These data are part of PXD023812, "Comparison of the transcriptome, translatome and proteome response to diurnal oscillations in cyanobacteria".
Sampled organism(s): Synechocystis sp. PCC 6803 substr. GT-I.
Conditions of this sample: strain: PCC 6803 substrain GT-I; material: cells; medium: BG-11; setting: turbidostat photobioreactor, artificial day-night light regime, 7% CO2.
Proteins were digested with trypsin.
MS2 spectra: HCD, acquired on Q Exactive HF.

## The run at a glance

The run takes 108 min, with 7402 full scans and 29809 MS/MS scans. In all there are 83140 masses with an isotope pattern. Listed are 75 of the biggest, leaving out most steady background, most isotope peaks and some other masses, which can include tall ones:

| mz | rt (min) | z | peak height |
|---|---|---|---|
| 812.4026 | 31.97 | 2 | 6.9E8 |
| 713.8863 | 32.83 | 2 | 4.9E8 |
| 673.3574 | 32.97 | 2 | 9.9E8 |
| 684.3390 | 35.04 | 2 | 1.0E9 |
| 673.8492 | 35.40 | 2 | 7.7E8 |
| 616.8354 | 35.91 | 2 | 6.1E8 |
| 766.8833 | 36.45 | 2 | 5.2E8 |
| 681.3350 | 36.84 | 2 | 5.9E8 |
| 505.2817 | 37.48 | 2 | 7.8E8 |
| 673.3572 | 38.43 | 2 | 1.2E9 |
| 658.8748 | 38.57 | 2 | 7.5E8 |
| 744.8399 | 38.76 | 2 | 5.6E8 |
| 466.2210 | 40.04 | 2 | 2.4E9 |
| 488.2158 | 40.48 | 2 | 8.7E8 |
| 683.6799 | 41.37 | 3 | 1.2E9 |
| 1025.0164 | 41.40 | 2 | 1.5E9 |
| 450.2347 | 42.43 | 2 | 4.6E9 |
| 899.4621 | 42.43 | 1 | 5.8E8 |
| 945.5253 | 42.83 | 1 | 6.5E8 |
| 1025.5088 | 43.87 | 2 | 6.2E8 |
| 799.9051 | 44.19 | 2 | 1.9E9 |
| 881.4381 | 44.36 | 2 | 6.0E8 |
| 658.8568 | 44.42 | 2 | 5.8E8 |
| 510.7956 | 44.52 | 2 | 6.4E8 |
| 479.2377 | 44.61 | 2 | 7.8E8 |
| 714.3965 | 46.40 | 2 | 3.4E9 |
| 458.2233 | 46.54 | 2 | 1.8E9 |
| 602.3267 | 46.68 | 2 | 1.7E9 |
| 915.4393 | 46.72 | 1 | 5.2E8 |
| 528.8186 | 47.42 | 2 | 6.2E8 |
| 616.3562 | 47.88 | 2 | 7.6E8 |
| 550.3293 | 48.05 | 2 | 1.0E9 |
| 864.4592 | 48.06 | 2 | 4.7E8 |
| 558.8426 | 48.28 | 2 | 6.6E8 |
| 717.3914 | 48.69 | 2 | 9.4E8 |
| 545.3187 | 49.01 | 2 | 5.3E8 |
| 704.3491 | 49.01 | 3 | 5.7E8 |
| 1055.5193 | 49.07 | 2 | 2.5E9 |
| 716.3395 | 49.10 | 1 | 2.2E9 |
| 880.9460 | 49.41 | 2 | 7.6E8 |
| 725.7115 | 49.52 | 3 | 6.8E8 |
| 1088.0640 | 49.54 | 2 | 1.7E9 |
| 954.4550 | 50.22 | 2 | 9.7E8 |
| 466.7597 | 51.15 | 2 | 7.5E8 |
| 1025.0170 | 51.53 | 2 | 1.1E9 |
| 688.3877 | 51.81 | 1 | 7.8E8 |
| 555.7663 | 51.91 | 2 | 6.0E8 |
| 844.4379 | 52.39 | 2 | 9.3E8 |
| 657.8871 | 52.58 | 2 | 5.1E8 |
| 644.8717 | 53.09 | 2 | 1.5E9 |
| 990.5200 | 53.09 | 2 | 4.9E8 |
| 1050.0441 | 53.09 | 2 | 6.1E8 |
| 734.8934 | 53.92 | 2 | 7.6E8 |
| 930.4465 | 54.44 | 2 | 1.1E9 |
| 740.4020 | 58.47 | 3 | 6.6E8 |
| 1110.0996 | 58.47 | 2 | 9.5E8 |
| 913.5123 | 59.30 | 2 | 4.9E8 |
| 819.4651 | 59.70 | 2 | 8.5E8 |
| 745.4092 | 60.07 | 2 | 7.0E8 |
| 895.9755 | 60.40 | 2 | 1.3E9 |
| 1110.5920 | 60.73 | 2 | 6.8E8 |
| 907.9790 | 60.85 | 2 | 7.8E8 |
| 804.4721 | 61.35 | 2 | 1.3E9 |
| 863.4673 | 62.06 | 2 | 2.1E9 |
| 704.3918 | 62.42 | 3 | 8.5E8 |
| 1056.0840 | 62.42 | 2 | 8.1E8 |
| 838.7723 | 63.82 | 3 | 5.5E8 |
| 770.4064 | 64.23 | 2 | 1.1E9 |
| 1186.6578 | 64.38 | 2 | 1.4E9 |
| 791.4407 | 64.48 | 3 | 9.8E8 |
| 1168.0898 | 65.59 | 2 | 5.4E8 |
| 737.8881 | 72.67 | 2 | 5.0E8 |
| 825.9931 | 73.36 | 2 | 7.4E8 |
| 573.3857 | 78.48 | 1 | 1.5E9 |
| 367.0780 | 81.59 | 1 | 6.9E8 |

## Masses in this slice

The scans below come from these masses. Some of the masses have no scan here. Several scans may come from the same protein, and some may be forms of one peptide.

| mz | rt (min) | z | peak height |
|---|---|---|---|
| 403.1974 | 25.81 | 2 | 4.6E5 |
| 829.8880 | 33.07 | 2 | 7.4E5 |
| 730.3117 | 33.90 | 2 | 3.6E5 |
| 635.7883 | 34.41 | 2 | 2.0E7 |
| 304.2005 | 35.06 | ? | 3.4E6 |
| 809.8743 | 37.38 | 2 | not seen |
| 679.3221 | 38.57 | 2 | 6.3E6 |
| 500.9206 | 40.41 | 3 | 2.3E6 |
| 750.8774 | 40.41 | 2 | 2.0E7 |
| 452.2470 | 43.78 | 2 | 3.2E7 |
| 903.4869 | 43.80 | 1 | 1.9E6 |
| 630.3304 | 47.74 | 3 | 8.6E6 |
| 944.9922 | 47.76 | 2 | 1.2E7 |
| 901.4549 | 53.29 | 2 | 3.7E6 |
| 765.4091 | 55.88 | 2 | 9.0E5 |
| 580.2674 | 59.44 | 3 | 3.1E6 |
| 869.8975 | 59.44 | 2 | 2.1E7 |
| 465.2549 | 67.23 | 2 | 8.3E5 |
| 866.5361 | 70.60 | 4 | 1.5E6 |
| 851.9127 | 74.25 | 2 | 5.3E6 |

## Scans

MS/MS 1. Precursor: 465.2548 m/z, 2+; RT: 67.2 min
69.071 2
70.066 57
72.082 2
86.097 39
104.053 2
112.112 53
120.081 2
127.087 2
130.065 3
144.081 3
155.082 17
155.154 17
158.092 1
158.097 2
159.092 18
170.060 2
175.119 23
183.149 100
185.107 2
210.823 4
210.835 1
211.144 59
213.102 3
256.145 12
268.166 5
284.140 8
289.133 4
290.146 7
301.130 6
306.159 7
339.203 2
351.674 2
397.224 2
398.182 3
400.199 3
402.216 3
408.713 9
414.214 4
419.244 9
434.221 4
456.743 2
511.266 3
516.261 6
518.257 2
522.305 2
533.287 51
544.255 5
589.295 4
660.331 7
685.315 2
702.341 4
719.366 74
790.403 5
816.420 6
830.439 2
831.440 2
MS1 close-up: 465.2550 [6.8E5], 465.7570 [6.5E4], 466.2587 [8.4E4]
Candidates:
- (+26)-IAWNLMR (prob. 80%)
Source protein: Slr1855 protein (slr1855, P73606), if the peptide is right
Assigned peaks:
175.119 → y1
306.159 → y2
419.244 → y3
533.287 → y4
719.366 → y5
790.403 → y6
211.144 → b2
397.224 → b3
511.266 → b4
158.092 → y1-NH3
289.133 → y2-NH3
402.216 → y3-NH3
516.261 → y4-NH3
702.341 → y5-NH3
351.674 → y5-NH3++
112.112 → a1
183.149 → a2
456.743 → prec-NH3++
301.130 → internal WN
414.214 → internal WNL
86.097 → immonium L/I
104.053 → immonium M
159.092 → immonium W

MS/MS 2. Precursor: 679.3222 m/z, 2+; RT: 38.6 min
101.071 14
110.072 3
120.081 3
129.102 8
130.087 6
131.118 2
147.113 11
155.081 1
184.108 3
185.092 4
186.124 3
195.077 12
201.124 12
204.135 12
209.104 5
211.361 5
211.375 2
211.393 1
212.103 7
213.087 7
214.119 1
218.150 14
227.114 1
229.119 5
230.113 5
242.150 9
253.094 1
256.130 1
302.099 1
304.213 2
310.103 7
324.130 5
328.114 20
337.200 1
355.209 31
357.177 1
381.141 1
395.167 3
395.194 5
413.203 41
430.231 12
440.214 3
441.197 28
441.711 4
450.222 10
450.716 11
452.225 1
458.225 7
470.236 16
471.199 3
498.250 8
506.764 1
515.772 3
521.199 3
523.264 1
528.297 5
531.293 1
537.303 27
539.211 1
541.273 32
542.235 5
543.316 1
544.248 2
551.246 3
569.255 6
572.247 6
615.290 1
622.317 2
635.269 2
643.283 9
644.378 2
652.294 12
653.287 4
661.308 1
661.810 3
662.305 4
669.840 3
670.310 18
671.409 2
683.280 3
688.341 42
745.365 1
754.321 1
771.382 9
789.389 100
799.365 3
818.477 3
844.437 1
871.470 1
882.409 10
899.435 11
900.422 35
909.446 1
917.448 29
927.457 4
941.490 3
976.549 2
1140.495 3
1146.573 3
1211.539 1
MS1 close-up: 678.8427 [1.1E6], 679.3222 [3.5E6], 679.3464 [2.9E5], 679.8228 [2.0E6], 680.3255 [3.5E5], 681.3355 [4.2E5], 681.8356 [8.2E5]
Candidates:
- (pyro)-QTDLQTFADHAK (prob. 99%)
Source protein: Ornithine carbamoyltransferase (argF, Q55497)
Assigned peaks:
147.113 → y1
218.150 → y2
355.209 → y3
470.236 → y4
541.273 → y5
688.341 → y6
789.389 → y7
395.194 → y7++
917.448 → y8
515.772 → y9++
213.087 → b2
328.114 → b3
441.197 → b4
569.255 → b5
670.310 → b6
1140.495 → b10
1211.539 → b11
129.102 → y1-H2O
130.087 → y1-NH3
201.124 → y2-NH3
337.200 → y3-H2O
452.225 → y4-H2O
523.264 → y5-H2O
771.382 → y7-H2O
899.435 → y8-H2O
900.422 → y8-NH3
450.222 → y8-H2O++
450.716 → y8-NH3++
506.764 → y9-H2O++
615.290 → y11-NH3++
195.077 → b2-H2O
310.103 → b3-H2O
551.246 → b5-H2O
652.294 → b6-H2O
799.365 → b7-H2O
185.092 → a2
413.203 → a4
209.104 → internal HA
212.103 → internal QT-H2O
229.119 → internal DL
230.113 → internal QT
242.150 → internal LQ
253.094 → internal DH
324.130 → internal ADH
357.177 → internal DLQ
395.167 → internal ADHA
458.225 → internal TDLQ
471.199 → internal FADH
101.071 → immonium Q
110.072 → immonium H
120.081 → immonium F

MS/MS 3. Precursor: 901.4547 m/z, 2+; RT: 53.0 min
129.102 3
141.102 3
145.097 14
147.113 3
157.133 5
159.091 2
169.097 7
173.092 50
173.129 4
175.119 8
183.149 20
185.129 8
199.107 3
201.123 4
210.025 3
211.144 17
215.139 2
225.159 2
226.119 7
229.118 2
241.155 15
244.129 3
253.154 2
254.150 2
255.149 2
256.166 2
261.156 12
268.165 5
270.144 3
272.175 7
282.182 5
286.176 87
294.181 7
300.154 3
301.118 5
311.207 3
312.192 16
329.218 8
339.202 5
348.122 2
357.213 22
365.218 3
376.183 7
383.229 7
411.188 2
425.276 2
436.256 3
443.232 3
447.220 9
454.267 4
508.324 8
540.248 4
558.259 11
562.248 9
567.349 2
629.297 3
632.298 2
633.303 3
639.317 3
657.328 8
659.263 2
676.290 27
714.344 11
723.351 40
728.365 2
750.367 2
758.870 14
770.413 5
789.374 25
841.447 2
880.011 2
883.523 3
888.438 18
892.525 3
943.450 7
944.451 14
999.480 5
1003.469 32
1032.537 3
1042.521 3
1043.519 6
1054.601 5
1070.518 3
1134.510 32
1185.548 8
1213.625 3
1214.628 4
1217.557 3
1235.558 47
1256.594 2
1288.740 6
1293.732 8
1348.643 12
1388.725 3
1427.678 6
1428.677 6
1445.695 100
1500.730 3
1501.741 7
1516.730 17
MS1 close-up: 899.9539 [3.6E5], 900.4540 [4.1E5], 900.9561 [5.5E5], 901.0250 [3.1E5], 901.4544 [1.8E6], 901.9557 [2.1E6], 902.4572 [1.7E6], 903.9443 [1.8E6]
Candidates:
- TAIAPLTMDVINDADGGK (prob. 99%)
Source protein: Ap-4-A phosphorylase II (sll0509, Q55478)
Assigned peaks:
147.113 → y1
261.156 → y3
376.183 → y4
447.220 → y5
562.248 → y6
676.290 → y7
789.374 → y8
888.438 → y9
1003.469 → y10
1134.510 → y11
1235.558 → y12
1348.643 → y13
1445.695 → y14
723.351 → y14++
1516.730 → y15
758.870 → y15++
173.092 → b2
286.176 → b3
357.213 → b4
454.267 → b5
567.349 → b6
129.102 → y1-H2O
244.129 → y3-NH3
659.263 → y7-NH3
1217.557 → y12-H2O
1427.678 → y14-H2O
1428.677 → y14-NH3
714.344 → y14-H2O++
268.165 → b3-H2O
339.202 → b4-H2O
436.256 → b5-H2O
145.097 → a2
329.218 → a4
141.102 → internal AP-CO
157.133 → internal AI-CO
169.097 → internal AP
183.149 → internal PL-CO
185.129 → internal AI
211.144 → internal PL
215.139 → internal LT
256.166 → internal AIA
282.182 → internal IAP
294.181 → internal PLT-H2O
312.192 → internal PLT
348.122 → internal TMD
383.229 → internal APLT
443.232 → internal PLTM
558.259 → internal PLTMD
657.328 → internal PLTMDV

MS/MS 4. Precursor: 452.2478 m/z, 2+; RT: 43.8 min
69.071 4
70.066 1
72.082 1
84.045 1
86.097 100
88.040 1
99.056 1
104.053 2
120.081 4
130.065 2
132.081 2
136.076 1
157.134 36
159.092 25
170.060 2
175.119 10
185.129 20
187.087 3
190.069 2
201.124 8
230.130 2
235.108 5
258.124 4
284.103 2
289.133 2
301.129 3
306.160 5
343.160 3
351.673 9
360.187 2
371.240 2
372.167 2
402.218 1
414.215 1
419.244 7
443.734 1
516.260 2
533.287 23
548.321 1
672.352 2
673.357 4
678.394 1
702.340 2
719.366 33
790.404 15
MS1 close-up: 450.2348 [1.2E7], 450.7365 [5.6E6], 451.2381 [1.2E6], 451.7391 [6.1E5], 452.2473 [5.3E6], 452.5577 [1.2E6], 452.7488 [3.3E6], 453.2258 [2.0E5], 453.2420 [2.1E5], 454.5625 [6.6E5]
Candidates:
- IAWNLMR (prob. 99%)
Source protein: Slr1855 protein (slr1855, P73606)
Assigned peaks:
175.119 → y1
306.160 → y2
419.244 → y3
533.287 → y4
719.366 → y5
360.187 → y5++
790.404 → y6
185.129 → b2
289.133 → y2-NH3
402.218 → y3-NH3
516.260 → y4-NH3
702.340 → y5-NH3
351.673 → y5-NH3++
157.134 → a2
443.734 → prec-NH3++
230.130 → internal AW-CO
258.124 → internal AW
301.129 → internal WN
372.167 → internal AWN
414.215 → internal WNL
86.097 → immonium L/I
104.053 → immonium M
159.092 → immonium W

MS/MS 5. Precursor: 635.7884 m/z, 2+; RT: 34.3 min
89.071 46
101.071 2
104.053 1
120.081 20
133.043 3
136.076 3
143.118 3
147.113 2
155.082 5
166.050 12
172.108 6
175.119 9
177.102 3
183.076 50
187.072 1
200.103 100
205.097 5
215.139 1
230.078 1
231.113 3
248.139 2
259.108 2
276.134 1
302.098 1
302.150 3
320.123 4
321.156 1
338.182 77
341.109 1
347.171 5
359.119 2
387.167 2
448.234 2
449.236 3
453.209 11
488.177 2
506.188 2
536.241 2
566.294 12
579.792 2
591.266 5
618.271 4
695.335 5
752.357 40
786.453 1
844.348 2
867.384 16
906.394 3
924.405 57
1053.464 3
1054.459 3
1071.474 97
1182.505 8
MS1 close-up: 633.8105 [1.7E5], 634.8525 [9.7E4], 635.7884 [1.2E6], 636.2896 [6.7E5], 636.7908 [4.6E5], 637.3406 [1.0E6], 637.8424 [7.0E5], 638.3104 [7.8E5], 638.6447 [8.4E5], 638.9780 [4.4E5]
Candidates:
- AQFGDGEIDYR (prob. 99%)
Source protein: Slr1855 protein (slr1855, P73606)
Assigned peaks:
175.119 → y1
338.182 → y2
453.209 → y3
566.294 → y4
695.335 → y5
752.357 → y6
867.384 → y7
924.405 → y8
1071.474 → y9
536.241 → y9++
200.103 → b2
347.171 → b3
321.156 → y2-NH3
906.394 → y8-H2O
1053.464 → y9-H2O
1182.505 → y10-NH3
591.266 → y10-H2O++
183.076 → b2-NH3
387.167 → b4-NH3
172.108 → a2
177.102 → internal FG-CO
187.072 → internal GE
205.097 → internal FG
230.078 → internal GDG
248.139 → internal QF-CO
276.134 → internal QF
302.098 → internal DGE
320.123 → internal FGD
359.119 → internal GDGE
101.071 → immonium Q
120.081 → immonium F
136.076 → immonium Y
1054.459 → y9-H2O isotope

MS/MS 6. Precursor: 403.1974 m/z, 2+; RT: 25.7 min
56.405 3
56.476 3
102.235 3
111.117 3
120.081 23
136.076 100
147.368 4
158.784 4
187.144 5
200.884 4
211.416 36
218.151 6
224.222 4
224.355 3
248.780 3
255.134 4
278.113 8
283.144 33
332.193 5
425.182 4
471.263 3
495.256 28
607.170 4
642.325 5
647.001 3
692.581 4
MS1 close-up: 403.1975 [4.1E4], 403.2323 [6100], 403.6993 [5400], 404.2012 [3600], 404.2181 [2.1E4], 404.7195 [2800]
Candidates: no reliable match

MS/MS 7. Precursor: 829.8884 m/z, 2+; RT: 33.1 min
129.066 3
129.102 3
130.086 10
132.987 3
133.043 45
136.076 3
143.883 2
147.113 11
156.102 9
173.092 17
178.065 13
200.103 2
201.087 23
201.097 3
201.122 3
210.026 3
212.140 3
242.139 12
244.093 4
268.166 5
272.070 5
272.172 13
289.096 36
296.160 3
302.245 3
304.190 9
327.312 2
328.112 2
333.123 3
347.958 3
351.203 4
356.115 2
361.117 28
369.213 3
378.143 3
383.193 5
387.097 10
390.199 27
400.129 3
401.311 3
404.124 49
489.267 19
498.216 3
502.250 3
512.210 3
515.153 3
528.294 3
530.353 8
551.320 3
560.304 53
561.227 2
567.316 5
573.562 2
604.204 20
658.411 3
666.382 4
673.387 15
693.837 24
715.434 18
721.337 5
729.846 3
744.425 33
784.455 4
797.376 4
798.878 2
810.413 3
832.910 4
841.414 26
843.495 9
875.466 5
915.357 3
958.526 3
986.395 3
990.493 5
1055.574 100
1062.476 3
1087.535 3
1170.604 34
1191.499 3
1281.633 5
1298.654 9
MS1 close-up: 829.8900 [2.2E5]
Candidates:
- AEC(cam)QDPDVAIAVNEK (prob. 99%)
Source protein: Slr0935 protein (slr0935, P74300)
Assigned peaks:
147.113 → y1
390.199 → y3
489.267 → y4
560.304 → y5
673.387 → y6
744.425 → y7
843.495 → y8
958.526 → y9
1055.574 → y10
528.294 → y10++
1170.604 → y11
1298.654 → y12
729.846 → y13++
201.087 → b2
361.117 → b3
604.204 → b5
915.357 → b8
986.395 → b9
129.102 → y1-H2O
130.086 → y1-NH3
1281.633 → y12-NH3
721.337 → y13-NH3++
173.092 → a2
333.123 → a3
244.093 → internal QD
289.096 → internal C(cam)Q
328.112 → internal DPD
383.193 → internal PDVA
404.124 → internal C(cam)QD
567.316 → internal PDVAIA
133.043 → immonium C(cam)

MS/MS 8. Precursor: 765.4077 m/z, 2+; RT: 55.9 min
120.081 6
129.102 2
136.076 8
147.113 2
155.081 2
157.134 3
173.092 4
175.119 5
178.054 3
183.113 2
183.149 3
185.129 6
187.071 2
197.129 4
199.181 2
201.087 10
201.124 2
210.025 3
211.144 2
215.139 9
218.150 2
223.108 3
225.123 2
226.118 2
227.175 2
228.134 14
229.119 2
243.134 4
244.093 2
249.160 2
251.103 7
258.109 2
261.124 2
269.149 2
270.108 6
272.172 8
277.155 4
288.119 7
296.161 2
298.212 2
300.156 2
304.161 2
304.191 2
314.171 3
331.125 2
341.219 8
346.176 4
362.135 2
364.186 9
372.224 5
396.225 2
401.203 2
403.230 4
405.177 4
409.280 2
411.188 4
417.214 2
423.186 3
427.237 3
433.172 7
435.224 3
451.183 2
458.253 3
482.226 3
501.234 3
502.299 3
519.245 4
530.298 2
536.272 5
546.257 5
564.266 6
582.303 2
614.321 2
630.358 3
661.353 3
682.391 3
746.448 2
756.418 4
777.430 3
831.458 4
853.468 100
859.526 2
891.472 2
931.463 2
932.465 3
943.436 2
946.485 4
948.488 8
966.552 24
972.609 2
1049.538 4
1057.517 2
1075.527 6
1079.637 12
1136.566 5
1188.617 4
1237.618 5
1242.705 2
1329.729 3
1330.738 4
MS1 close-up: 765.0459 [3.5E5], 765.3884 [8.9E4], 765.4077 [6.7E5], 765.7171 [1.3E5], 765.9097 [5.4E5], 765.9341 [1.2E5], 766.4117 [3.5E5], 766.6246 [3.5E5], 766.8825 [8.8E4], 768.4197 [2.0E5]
Candidates:
- AESYLLPGQLWPR (prob. 99%)
Source protein: Ap-4-A phosphorylase II (sll0509, Q55478)
Assigned peaks:
175.119 → y1
272.172 → y2
458.253 → y3
756.418 → y6
853.468 → y7
427.237 → y7++
966.552 → y8
1079.637 → y9
1242.705 → y10
1329.729 → y11
201.087 → b2
288.119 → b3
451.183 → b4
564.266 → b5
270.108 → b3-H2O
433.172 → b4-H2O
546.257 → b5-H2O
173.092 → a2
423.186 → a4
536.272 → a5
155.081 → internal PG
183.149 → internal LP-CO
199.181 → internal LL-CO
211.144 → internal LP
223.108 → internal SY-CO
227.175 → internal LL
249.160 → internal YL-CO
251.103 → internal SY
277.155 → internal YL
346.176 → internal SYL-H2O
364.186 → internal SYL
396.225 → internal LPGQ
582.303 → internal PGQLW
136.076 → immonium Y
1330.738 → y11 isotope

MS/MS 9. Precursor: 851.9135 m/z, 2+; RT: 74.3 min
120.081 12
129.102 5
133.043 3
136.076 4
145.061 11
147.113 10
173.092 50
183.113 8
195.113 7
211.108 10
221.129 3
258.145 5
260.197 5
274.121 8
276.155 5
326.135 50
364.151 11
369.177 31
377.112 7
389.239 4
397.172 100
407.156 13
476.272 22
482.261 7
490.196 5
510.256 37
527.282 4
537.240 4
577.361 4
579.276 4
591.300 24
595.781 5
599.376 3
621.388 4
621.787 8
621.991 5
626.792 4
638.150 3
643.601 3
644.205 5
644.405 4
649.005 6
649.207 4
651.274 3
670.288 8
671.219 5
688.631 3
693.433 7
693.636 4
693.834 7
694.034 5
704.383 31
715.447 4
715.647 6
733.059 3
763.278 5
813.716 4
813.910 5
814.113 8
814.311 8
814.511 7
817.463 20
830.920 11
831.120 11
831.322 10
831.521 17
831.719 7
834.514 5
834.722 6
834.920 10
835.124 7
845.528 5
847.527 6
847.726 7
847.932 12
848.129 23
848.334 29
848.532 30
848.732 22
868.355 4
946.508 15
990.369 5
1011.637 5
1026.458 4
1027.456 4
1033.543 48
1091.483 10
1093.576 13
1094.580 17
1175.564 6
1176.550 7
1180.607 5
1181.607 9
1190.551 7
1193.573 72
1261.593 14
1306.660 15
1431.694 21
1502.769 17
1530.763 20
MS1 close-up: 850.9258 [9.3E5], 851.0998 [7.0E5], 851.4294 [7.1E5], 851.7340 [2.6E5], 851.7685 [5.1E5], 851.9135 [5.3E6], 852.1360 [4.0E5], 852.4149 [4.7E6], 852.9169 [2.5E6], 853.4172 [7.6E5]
Candidates:
- (pyro)-QVDALC(cam)SEILDSLEK (prob. 99%)
Source protein: Chaperone protein dnaK3 (dnaK3, P73098)
Assigned peaks:
147.113 → y1
276.155 → y2
389.239 → y3
476.272 → y4
591.300 → y5
704.383 → y6
817.463 → y7
946.508 → y8
1033.543 → y9
1193.573 → y10
1306.660 → y11
211.108 → b2
326.135 → b3
397.172 → b4
510.256 → b5
670.288 → b6
129.102 → y1-H2O
258.145 → y2-H2O
1175.564 → y10-H2O
1176.550 → y10-NH3
868.355 → b8-H2O
183.113 → a2
369.177 → a4
482.261 → a5
274.121 → internal LC(cam)
377.112 → internal C(cam)SE
490.196 → internal LC(cam)SE
133.043 → immonium C(cam)

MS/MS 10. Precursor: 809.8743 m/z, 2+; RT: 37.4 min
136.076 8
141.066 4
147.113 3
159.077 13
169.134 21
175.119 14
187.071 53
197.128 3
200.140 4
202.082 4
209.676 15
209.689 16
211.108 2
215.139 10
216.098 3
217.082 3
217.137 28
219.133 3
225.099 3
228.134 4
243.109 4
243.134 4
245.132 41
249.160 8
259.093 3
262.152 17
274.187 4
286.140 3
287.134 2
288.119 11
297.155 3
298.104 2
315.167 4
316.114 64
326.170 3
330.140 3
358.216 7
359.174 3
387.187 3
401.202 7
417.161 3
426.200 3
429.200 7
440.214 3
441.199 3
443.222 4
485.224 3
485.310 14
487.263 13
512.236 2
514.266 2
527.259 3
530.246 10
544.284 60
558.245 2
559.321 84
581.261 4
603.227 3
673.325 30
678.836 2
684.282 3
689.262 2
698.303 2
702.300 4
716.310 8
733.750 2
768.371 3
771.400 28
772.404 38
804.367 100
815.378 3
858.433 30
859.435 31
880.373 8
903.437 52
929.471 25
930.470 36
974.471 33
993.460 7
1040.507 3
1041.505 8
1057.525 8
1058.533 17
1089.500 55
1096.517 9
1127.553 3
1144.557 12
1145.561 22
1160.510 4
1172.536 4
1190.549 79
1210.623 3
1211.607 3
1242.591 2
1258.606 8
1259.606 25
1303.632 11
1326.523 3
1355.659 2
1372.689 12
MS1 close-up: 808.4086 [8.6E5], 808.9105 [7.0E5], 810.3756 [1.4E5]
Candidates:
- GEEITDAVMEGPQSR (prob. 99%)
Source protein: Ornithine carbamoyltransferase (argF, Q55497)
Assigned peaks:
175.119 → y1
262.152 → y2
487.263 → y4
544.284 → y5
673.325 → y6
804.367 → y7
903.437 → y8
974.471 → y9
1089.500 → y10
1190.549 → y11
1303.632 → y12
187.071 → b2
316.114 → b3
429.200 → b4
530.246 → b5
716.310 → b7
815.378 → b8
527.259 → y5-NH3
1172.536 → y11-H2O
298.104 → b3-H2O
512.236 → b5-H2O
698.303 → b7-H2O
159.077 → a2
288.119 → a3
401.202 → a4
197.128 → internal IT-H2O
215.139 → internal IT
216.098 → internal QS
217.082 → internal TD
243.134 → internal EI
259.093 → internal EE
286.140 → internal DAV
387.187 → internal TDAV

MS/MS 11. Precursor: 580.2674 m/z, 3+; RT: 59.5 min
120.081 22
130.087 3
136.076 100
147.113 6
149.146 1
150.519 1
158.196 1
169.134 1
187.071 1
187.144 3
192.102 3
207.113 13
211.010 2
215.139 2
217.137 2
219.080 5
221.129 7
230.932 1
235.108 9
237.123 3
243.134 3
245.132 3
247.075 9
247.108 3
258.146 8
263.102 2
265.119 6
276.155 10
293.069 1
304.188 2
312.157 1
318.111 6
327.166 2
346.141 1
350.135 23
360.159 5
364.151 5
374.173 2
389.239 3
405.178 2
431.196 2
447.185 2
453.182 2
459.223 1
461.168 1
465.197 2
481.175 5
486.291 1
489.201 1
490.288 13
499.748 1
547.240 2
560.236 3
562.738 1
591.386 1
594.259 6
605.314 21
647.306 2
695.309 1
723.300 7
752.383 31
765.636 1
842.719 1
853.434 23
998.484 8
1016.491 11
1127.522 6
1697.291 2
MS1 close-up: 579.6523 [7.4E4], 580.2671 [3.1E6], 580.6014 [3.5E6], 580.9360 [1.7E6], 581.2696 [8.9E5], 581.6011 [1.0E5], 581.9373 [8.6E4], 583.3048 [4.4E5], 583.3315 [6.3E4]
Candidates:
- YADMLEYTFDTIEK (prob. 99%)
Source protein: Slr1855 protein (slr1855, P73606)
Assigned peaks:
147.113 → y1
276.155 → y2
389.239 → y3
490.288 → y4
605.314 → y5
752.383 → y6
853.434 → y7
1016.491 → y8
235.108 → b2
350.135 → b3
481.175 → b4
594.259 → b5
723.300 → b6
130.087 → y1-NH3
258.146 → y2-H2O
998.484 → y8-H2O
499.748 → y8-H2O++
1127.522 → y9-H2O
207.113 → a2
453.182 → a4
695.309 → a6
187.071 → internal AD
187.144 → internal TI-CO
215.139 → internal TI
217.137 → internal ML-CO
219.080 → internal DM-CO
237.123 → internal YT-CO
243.134 → internal LE
245.132 → internal ML
247.075 → internal DM
247.108 → internal YT-H2O
263.102 → internal FD
265.119 → internal YT
318.111 → internal ADM
346.141 → internal TFD-H2O
360.159 → internal DML
364.151 → internal TFD
374.173 → internal MLE
431.196 → internal ADML
465.197 → internal TFDT
489.201 → internal DMLE
120.081 → immonium F
136.076 → immonium Y

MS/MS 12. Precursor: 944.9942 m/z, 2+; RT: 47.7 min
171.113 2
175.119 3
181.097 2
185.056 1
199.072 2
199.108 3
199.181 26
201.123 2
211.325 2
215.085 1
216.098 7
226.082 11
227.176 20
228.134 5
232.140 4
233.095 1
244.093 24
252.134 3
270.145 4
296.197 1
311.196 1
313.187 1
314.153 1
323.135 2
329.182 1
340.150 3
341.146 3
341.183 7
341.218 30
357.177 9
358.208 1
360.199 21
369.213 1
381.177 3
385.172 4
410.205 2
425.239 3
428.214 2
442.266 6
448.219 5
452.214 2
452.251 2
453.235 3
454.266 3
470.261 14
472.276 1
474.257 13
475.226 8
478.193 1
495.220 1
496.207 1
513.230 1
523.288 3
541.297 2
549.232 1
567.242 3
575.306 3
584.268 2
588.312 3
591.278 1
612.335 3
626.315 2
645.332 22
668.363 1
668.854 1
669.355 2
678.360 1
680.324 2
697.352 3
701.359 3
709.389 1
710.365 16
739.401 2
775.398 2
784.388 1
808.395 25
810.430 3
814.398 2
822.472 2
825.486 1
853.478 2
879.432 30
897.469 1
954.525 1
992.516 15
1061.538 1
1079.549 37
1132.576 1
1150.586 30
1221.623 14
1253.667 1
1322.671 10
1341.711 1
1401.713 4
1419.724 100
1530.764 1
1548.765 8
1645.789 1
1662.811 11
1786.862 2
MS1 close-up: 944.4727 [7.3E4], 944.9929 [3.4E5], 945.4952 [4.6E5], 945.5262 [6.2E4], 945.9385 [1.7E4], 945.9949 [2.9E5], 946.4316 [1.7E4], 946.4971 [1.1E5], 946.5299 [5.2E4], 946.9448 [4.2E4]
Candidates:
- IINEPTAASLAYGLDQGR (prob. 99%)
Source protein: Chaperone protein dnaK3 (dnaK3, P73098)
Assigned peaks:
175.119 → y1
232.140 → y2
360.199 → y3
475.226 → y4
588.312 → y5
645.332 → y6
808.395 → y7
879.432 → y8
992.516 → y9
1079.549 → y10
1150.586 → y11
1221.623 → y12
1322.671 → y13
1419.724 → y14
710.365 → y14++
1548.765 → y15
1662.811 → y16
227.176 → b2
341.218 → b3
470.261 → b4
668.363 → b6
739.401 → b7
810.430 → b8
897.469 → b9
1061.538 → y10-H2O
1132.576 → y11-H2O
1401.713 → y14-H2O
701.359 → y14-H2O++
1530.764 → y15-H2O
1645.789 → y16-NH3
452.251 → b4-H2O
453.235 → b4-NH3
199.181 → a2
442.266 → a4
171.113 → internal GL
181.097 → internal PT-H2O
199.108 → internal PT
201.123 → internal SL
216.098 → internal NE-CO
226.082 → internal NE-H2O
228.134 → internal IN
244.093 → internal NE
252.134 → internal PTA-H2O
270.145 → internal PTA
323.135 → internal NEP-H2O
341.146 → internal NEP
341.183 → internal PTAA
357.177 → internal INE
428.214 → internal PTAAS
541.297 → internal PTAASL

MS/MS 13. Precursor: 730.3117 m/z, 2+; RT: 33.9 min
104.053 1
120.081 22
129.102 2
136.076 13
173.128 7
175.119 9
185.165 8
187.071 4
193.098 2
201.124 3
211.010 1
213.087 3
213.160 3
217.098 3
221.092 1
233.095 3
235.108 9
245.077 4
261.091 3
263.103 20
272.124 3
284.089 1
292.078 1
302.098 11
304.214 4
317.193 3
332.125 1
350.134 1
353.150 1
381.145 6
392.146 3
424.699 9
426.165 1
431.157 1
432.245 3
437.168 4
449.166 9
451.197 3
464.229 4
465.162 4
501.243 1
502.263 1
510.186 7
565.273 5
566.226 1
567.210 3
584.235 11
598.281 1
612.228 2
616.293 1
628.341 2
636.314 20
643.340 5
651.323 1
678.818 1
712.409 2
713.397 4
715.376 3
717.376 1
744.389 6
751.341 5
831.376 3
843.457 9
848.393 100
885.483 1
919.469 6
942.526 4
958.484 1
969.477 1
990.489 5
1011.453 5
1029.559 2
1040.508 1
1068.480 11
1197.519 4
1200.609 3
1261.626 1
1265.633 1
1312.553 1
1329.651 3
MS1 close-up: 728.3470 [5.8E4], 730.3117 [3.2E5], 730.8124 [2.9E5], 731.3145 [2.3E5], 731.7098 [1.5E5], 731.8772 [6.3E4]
Candidates:
- FDEGYPDATGTMR (prob. 99%)
Source protein: Slr1855 protein (slr1855, P73606)
Assigned peaks:
175.119 → y1
464.229 → y4
565.273 → y5
636.314 → y6
751.341 → y7
848.393 → y8
424.699 → y8++
1011.453 → y9
1068.480 → y10
1197.519 → y11
1312.553 → y12
263.103 → b2
392.146 → b3
449.166 → b4
612.228 → b5
831.376 → y8-NH3
431.157 → b4-H2O
235.108 → a2
584.235 → a5
187.071 → internal EG
193.098 → internal GY-CO
213.087 → internal PD
221.092 → internal GY
233.095 → internal TM
245.077 → internal DE
284.089 → internal DEG-H2O
302.098 → internal DEG
332.125 → internal EGY-H2O
350.134 → internal EGY
465.162 → internal DEGY
104.053 → immonium M
120.081 → immonium F
136.076 → immonium Y

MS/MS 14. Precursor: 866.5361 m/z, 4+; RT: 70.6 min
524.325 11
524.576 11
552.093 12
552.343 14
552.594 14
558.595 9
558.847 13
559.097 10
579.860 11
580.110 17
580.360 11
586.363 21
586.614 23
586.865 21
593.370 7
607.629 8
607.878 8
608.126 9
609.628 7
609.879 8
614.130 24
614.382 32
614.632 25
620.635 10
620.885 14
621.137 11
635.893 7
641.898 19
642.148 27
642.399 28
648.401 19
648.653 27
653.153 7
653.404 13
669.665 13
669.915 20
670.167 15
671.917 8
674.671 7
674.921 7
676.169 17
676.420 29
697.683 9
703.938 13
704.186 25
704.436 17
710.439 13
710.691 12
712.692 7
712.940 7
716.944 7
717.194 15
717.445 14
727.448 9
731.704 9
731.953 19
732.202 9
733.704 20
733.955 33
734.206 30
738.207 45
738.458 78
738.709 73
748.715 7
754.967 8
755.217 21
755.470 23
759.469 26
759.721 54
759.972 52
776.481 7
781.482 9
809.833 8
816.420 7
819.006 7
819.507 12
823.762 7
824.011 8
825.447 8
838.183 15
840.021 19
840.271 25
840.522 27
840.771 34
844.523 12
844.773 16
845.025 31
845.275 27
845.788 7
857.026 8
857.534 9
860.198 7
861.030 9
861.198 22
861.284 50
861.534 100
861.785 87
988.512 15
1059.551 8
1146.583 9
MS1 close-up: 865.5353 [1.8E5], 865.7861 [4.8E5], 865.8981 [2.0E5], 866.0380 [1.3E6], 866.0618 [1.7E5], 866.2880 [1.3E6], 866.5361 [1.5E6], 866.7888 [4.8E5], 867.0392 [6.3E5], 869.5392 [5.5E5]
Candidates: no confident match

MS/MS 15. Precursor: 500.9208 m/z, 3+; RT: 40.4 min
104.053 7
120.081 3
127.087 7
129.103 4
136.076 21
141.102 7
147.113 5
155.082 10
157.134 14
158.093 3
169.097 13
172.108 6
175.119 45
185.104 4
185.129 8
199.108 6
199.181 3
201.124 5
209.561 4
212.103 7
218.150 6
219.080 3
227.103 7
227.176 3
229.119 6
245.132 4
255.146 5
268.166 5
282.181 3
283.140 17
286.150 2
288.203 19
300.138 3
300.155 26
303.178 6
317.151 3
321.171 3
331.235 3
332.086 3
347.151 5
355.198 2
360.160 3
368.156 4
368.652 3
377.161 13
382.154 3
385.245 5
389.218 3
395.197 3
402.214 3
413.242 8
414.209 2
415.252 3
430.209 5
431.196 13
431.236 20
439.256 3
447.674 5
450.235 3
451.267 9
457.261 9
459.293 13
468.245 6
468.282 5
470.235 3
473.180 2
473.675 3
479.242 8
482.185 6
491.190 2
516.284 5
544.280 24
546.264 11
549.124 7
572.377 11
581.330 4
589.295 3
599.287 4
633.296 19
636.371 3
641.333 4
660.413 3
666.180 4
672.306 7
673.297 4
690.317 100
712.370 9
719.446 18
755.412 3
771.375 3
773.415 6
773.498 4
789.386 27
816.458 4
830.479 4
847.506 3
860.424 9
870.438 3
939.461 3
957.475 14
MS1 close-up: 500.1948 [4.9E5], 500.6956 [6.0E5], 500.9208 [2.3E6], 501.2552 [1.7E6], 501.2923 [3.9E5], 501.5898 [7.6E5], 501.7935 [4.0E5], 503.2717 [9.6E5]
Candidates:
- IADLMPAVGSDQQR (prob. 99%)
Source protein: Slr1855 protein (slr1855, P73606)
Assigned peaks:
175.119 → y1
303.178 → y2
431.236 → y3
546.264 → y4
633.296 → y5
317.151 → y5++
690.317 → y6
789.386 → y7
395.197 → y7++
860.424 → y8
957.475 → y9
479.242 → y9++
185.129 → b2
300.155 → b3
413.242 → b4
544.280 → b5
641.333 → b6
712.370 → b7
158.093 → y1-NH3
286.150 → y2-NH3
414.209 → y3-NH3
672.306 → y6-H2O
673.297 → y6-NH3
771.375 → y7-H2O
939.461 → y9-H2O
470.235 → y9-H2O++
157.134 → a2
385.245 → a4
516.284 → a5
141.102 → internal PA-CO
169.097 → internal PA
201.124 → internal DL-CO
229.119 → internal DL
245.132 → internal LM
268.166 → internal PAV
300.138 → internal MPA
360.160 → internal DLM
431.196 → internal ADLM
104.053 → immonium M

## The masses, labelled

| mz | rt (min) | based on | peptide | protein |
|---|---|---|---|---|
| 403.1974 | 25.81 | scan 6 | unlabelled | - |
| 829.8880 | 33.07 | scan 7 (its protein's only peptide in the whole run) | AEC(cam)QDPDVAIAVNEK | Slr0935 protein (P74300) (rests on one peptide) |
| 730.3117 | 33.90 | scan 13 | FDEGYPDATGTMR | Slr1855 protein (P73606) |
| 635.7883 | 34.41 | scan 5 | AQFGDGEIDYR | Slr1855 protein (P73606) |
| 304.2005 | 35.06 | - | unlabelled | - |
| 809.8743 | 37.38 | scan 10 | GEEITDAVMEGPQSR | argF |
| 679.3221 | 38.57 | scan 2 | (pyro)-QTDLQTFADHAK | argF |
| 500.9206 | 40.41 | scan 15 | IADLMPAVGSDQQR | Slr1855 protein (P73606) |
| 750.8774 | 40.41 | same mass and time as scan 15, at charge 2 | IADLMPAVGSDQQR | Slr1855 protein (P73606) |
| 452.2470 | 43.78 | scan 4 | IAWNLMR | Slr1855 protein (P73606) |
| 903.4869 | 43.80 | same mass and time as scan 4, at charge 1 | IAWNLMR | Slr1855 protein (P73606) |
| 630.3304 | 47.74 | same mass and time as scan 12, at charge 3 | IINEPTAASLAYGLDQGR | dnaK3 |
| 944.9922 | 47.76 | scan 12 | IINEPTAASLAYGLDQGR | dnaK3 |
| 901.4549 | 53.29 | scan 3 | TAIAPLTMDVINDADGGK | Ap-4-A phosphorylase II (Q55478) |
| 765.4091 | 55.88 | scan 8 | AESYLLPGQLWPR | Ap-4-A phosphorylase II (Q55478) |
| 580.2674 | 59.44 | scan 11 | YADMLEYTFDTIEK | Slr1855 protein (P73606) |
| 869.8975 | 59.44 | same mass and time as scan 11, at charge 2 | YADMLEYTFDTIEK | Slr1855 protein (P73606) |
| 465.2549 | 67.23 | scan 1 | (+26)-IAWNLMR (uncertain) | Slr1855 protein (P73606), if the peptide is right |
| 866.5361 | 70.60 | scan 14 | unlabelled | - |
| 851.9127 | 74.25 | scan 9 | (pyro)-QVDALC(cam)SEILDSLEK | dnaK3 |

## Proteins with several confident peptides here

- Scans 2 and 10: 2 peptides of Ornithine carbamoyltransferase (argF, Q55497). These scans cover residues 108-119 and 271-285 of its 308 residues.
- Scans 3 and 8: 2 peptides of Ap-4-A phosphorylase II (sll0509, Q55478). These scans cover residues 20-32 and 199-216 of its 302 residues.
- Scans 4, 5, 11, 13 and 15: 5 peptides of Slr1855 protein (slr1855, P73606). These scans cover residues 53-65, 124-134, 326-339, 379-385 and 402-415 of its 607 residues. Scan 1 may belong here too.
- Scans 9 and 12: 2 peptides of Chaperone protein dnaK3 (dnaK3, P73098). These scans cover residues 168-185 and 563-577 of its 771 residues.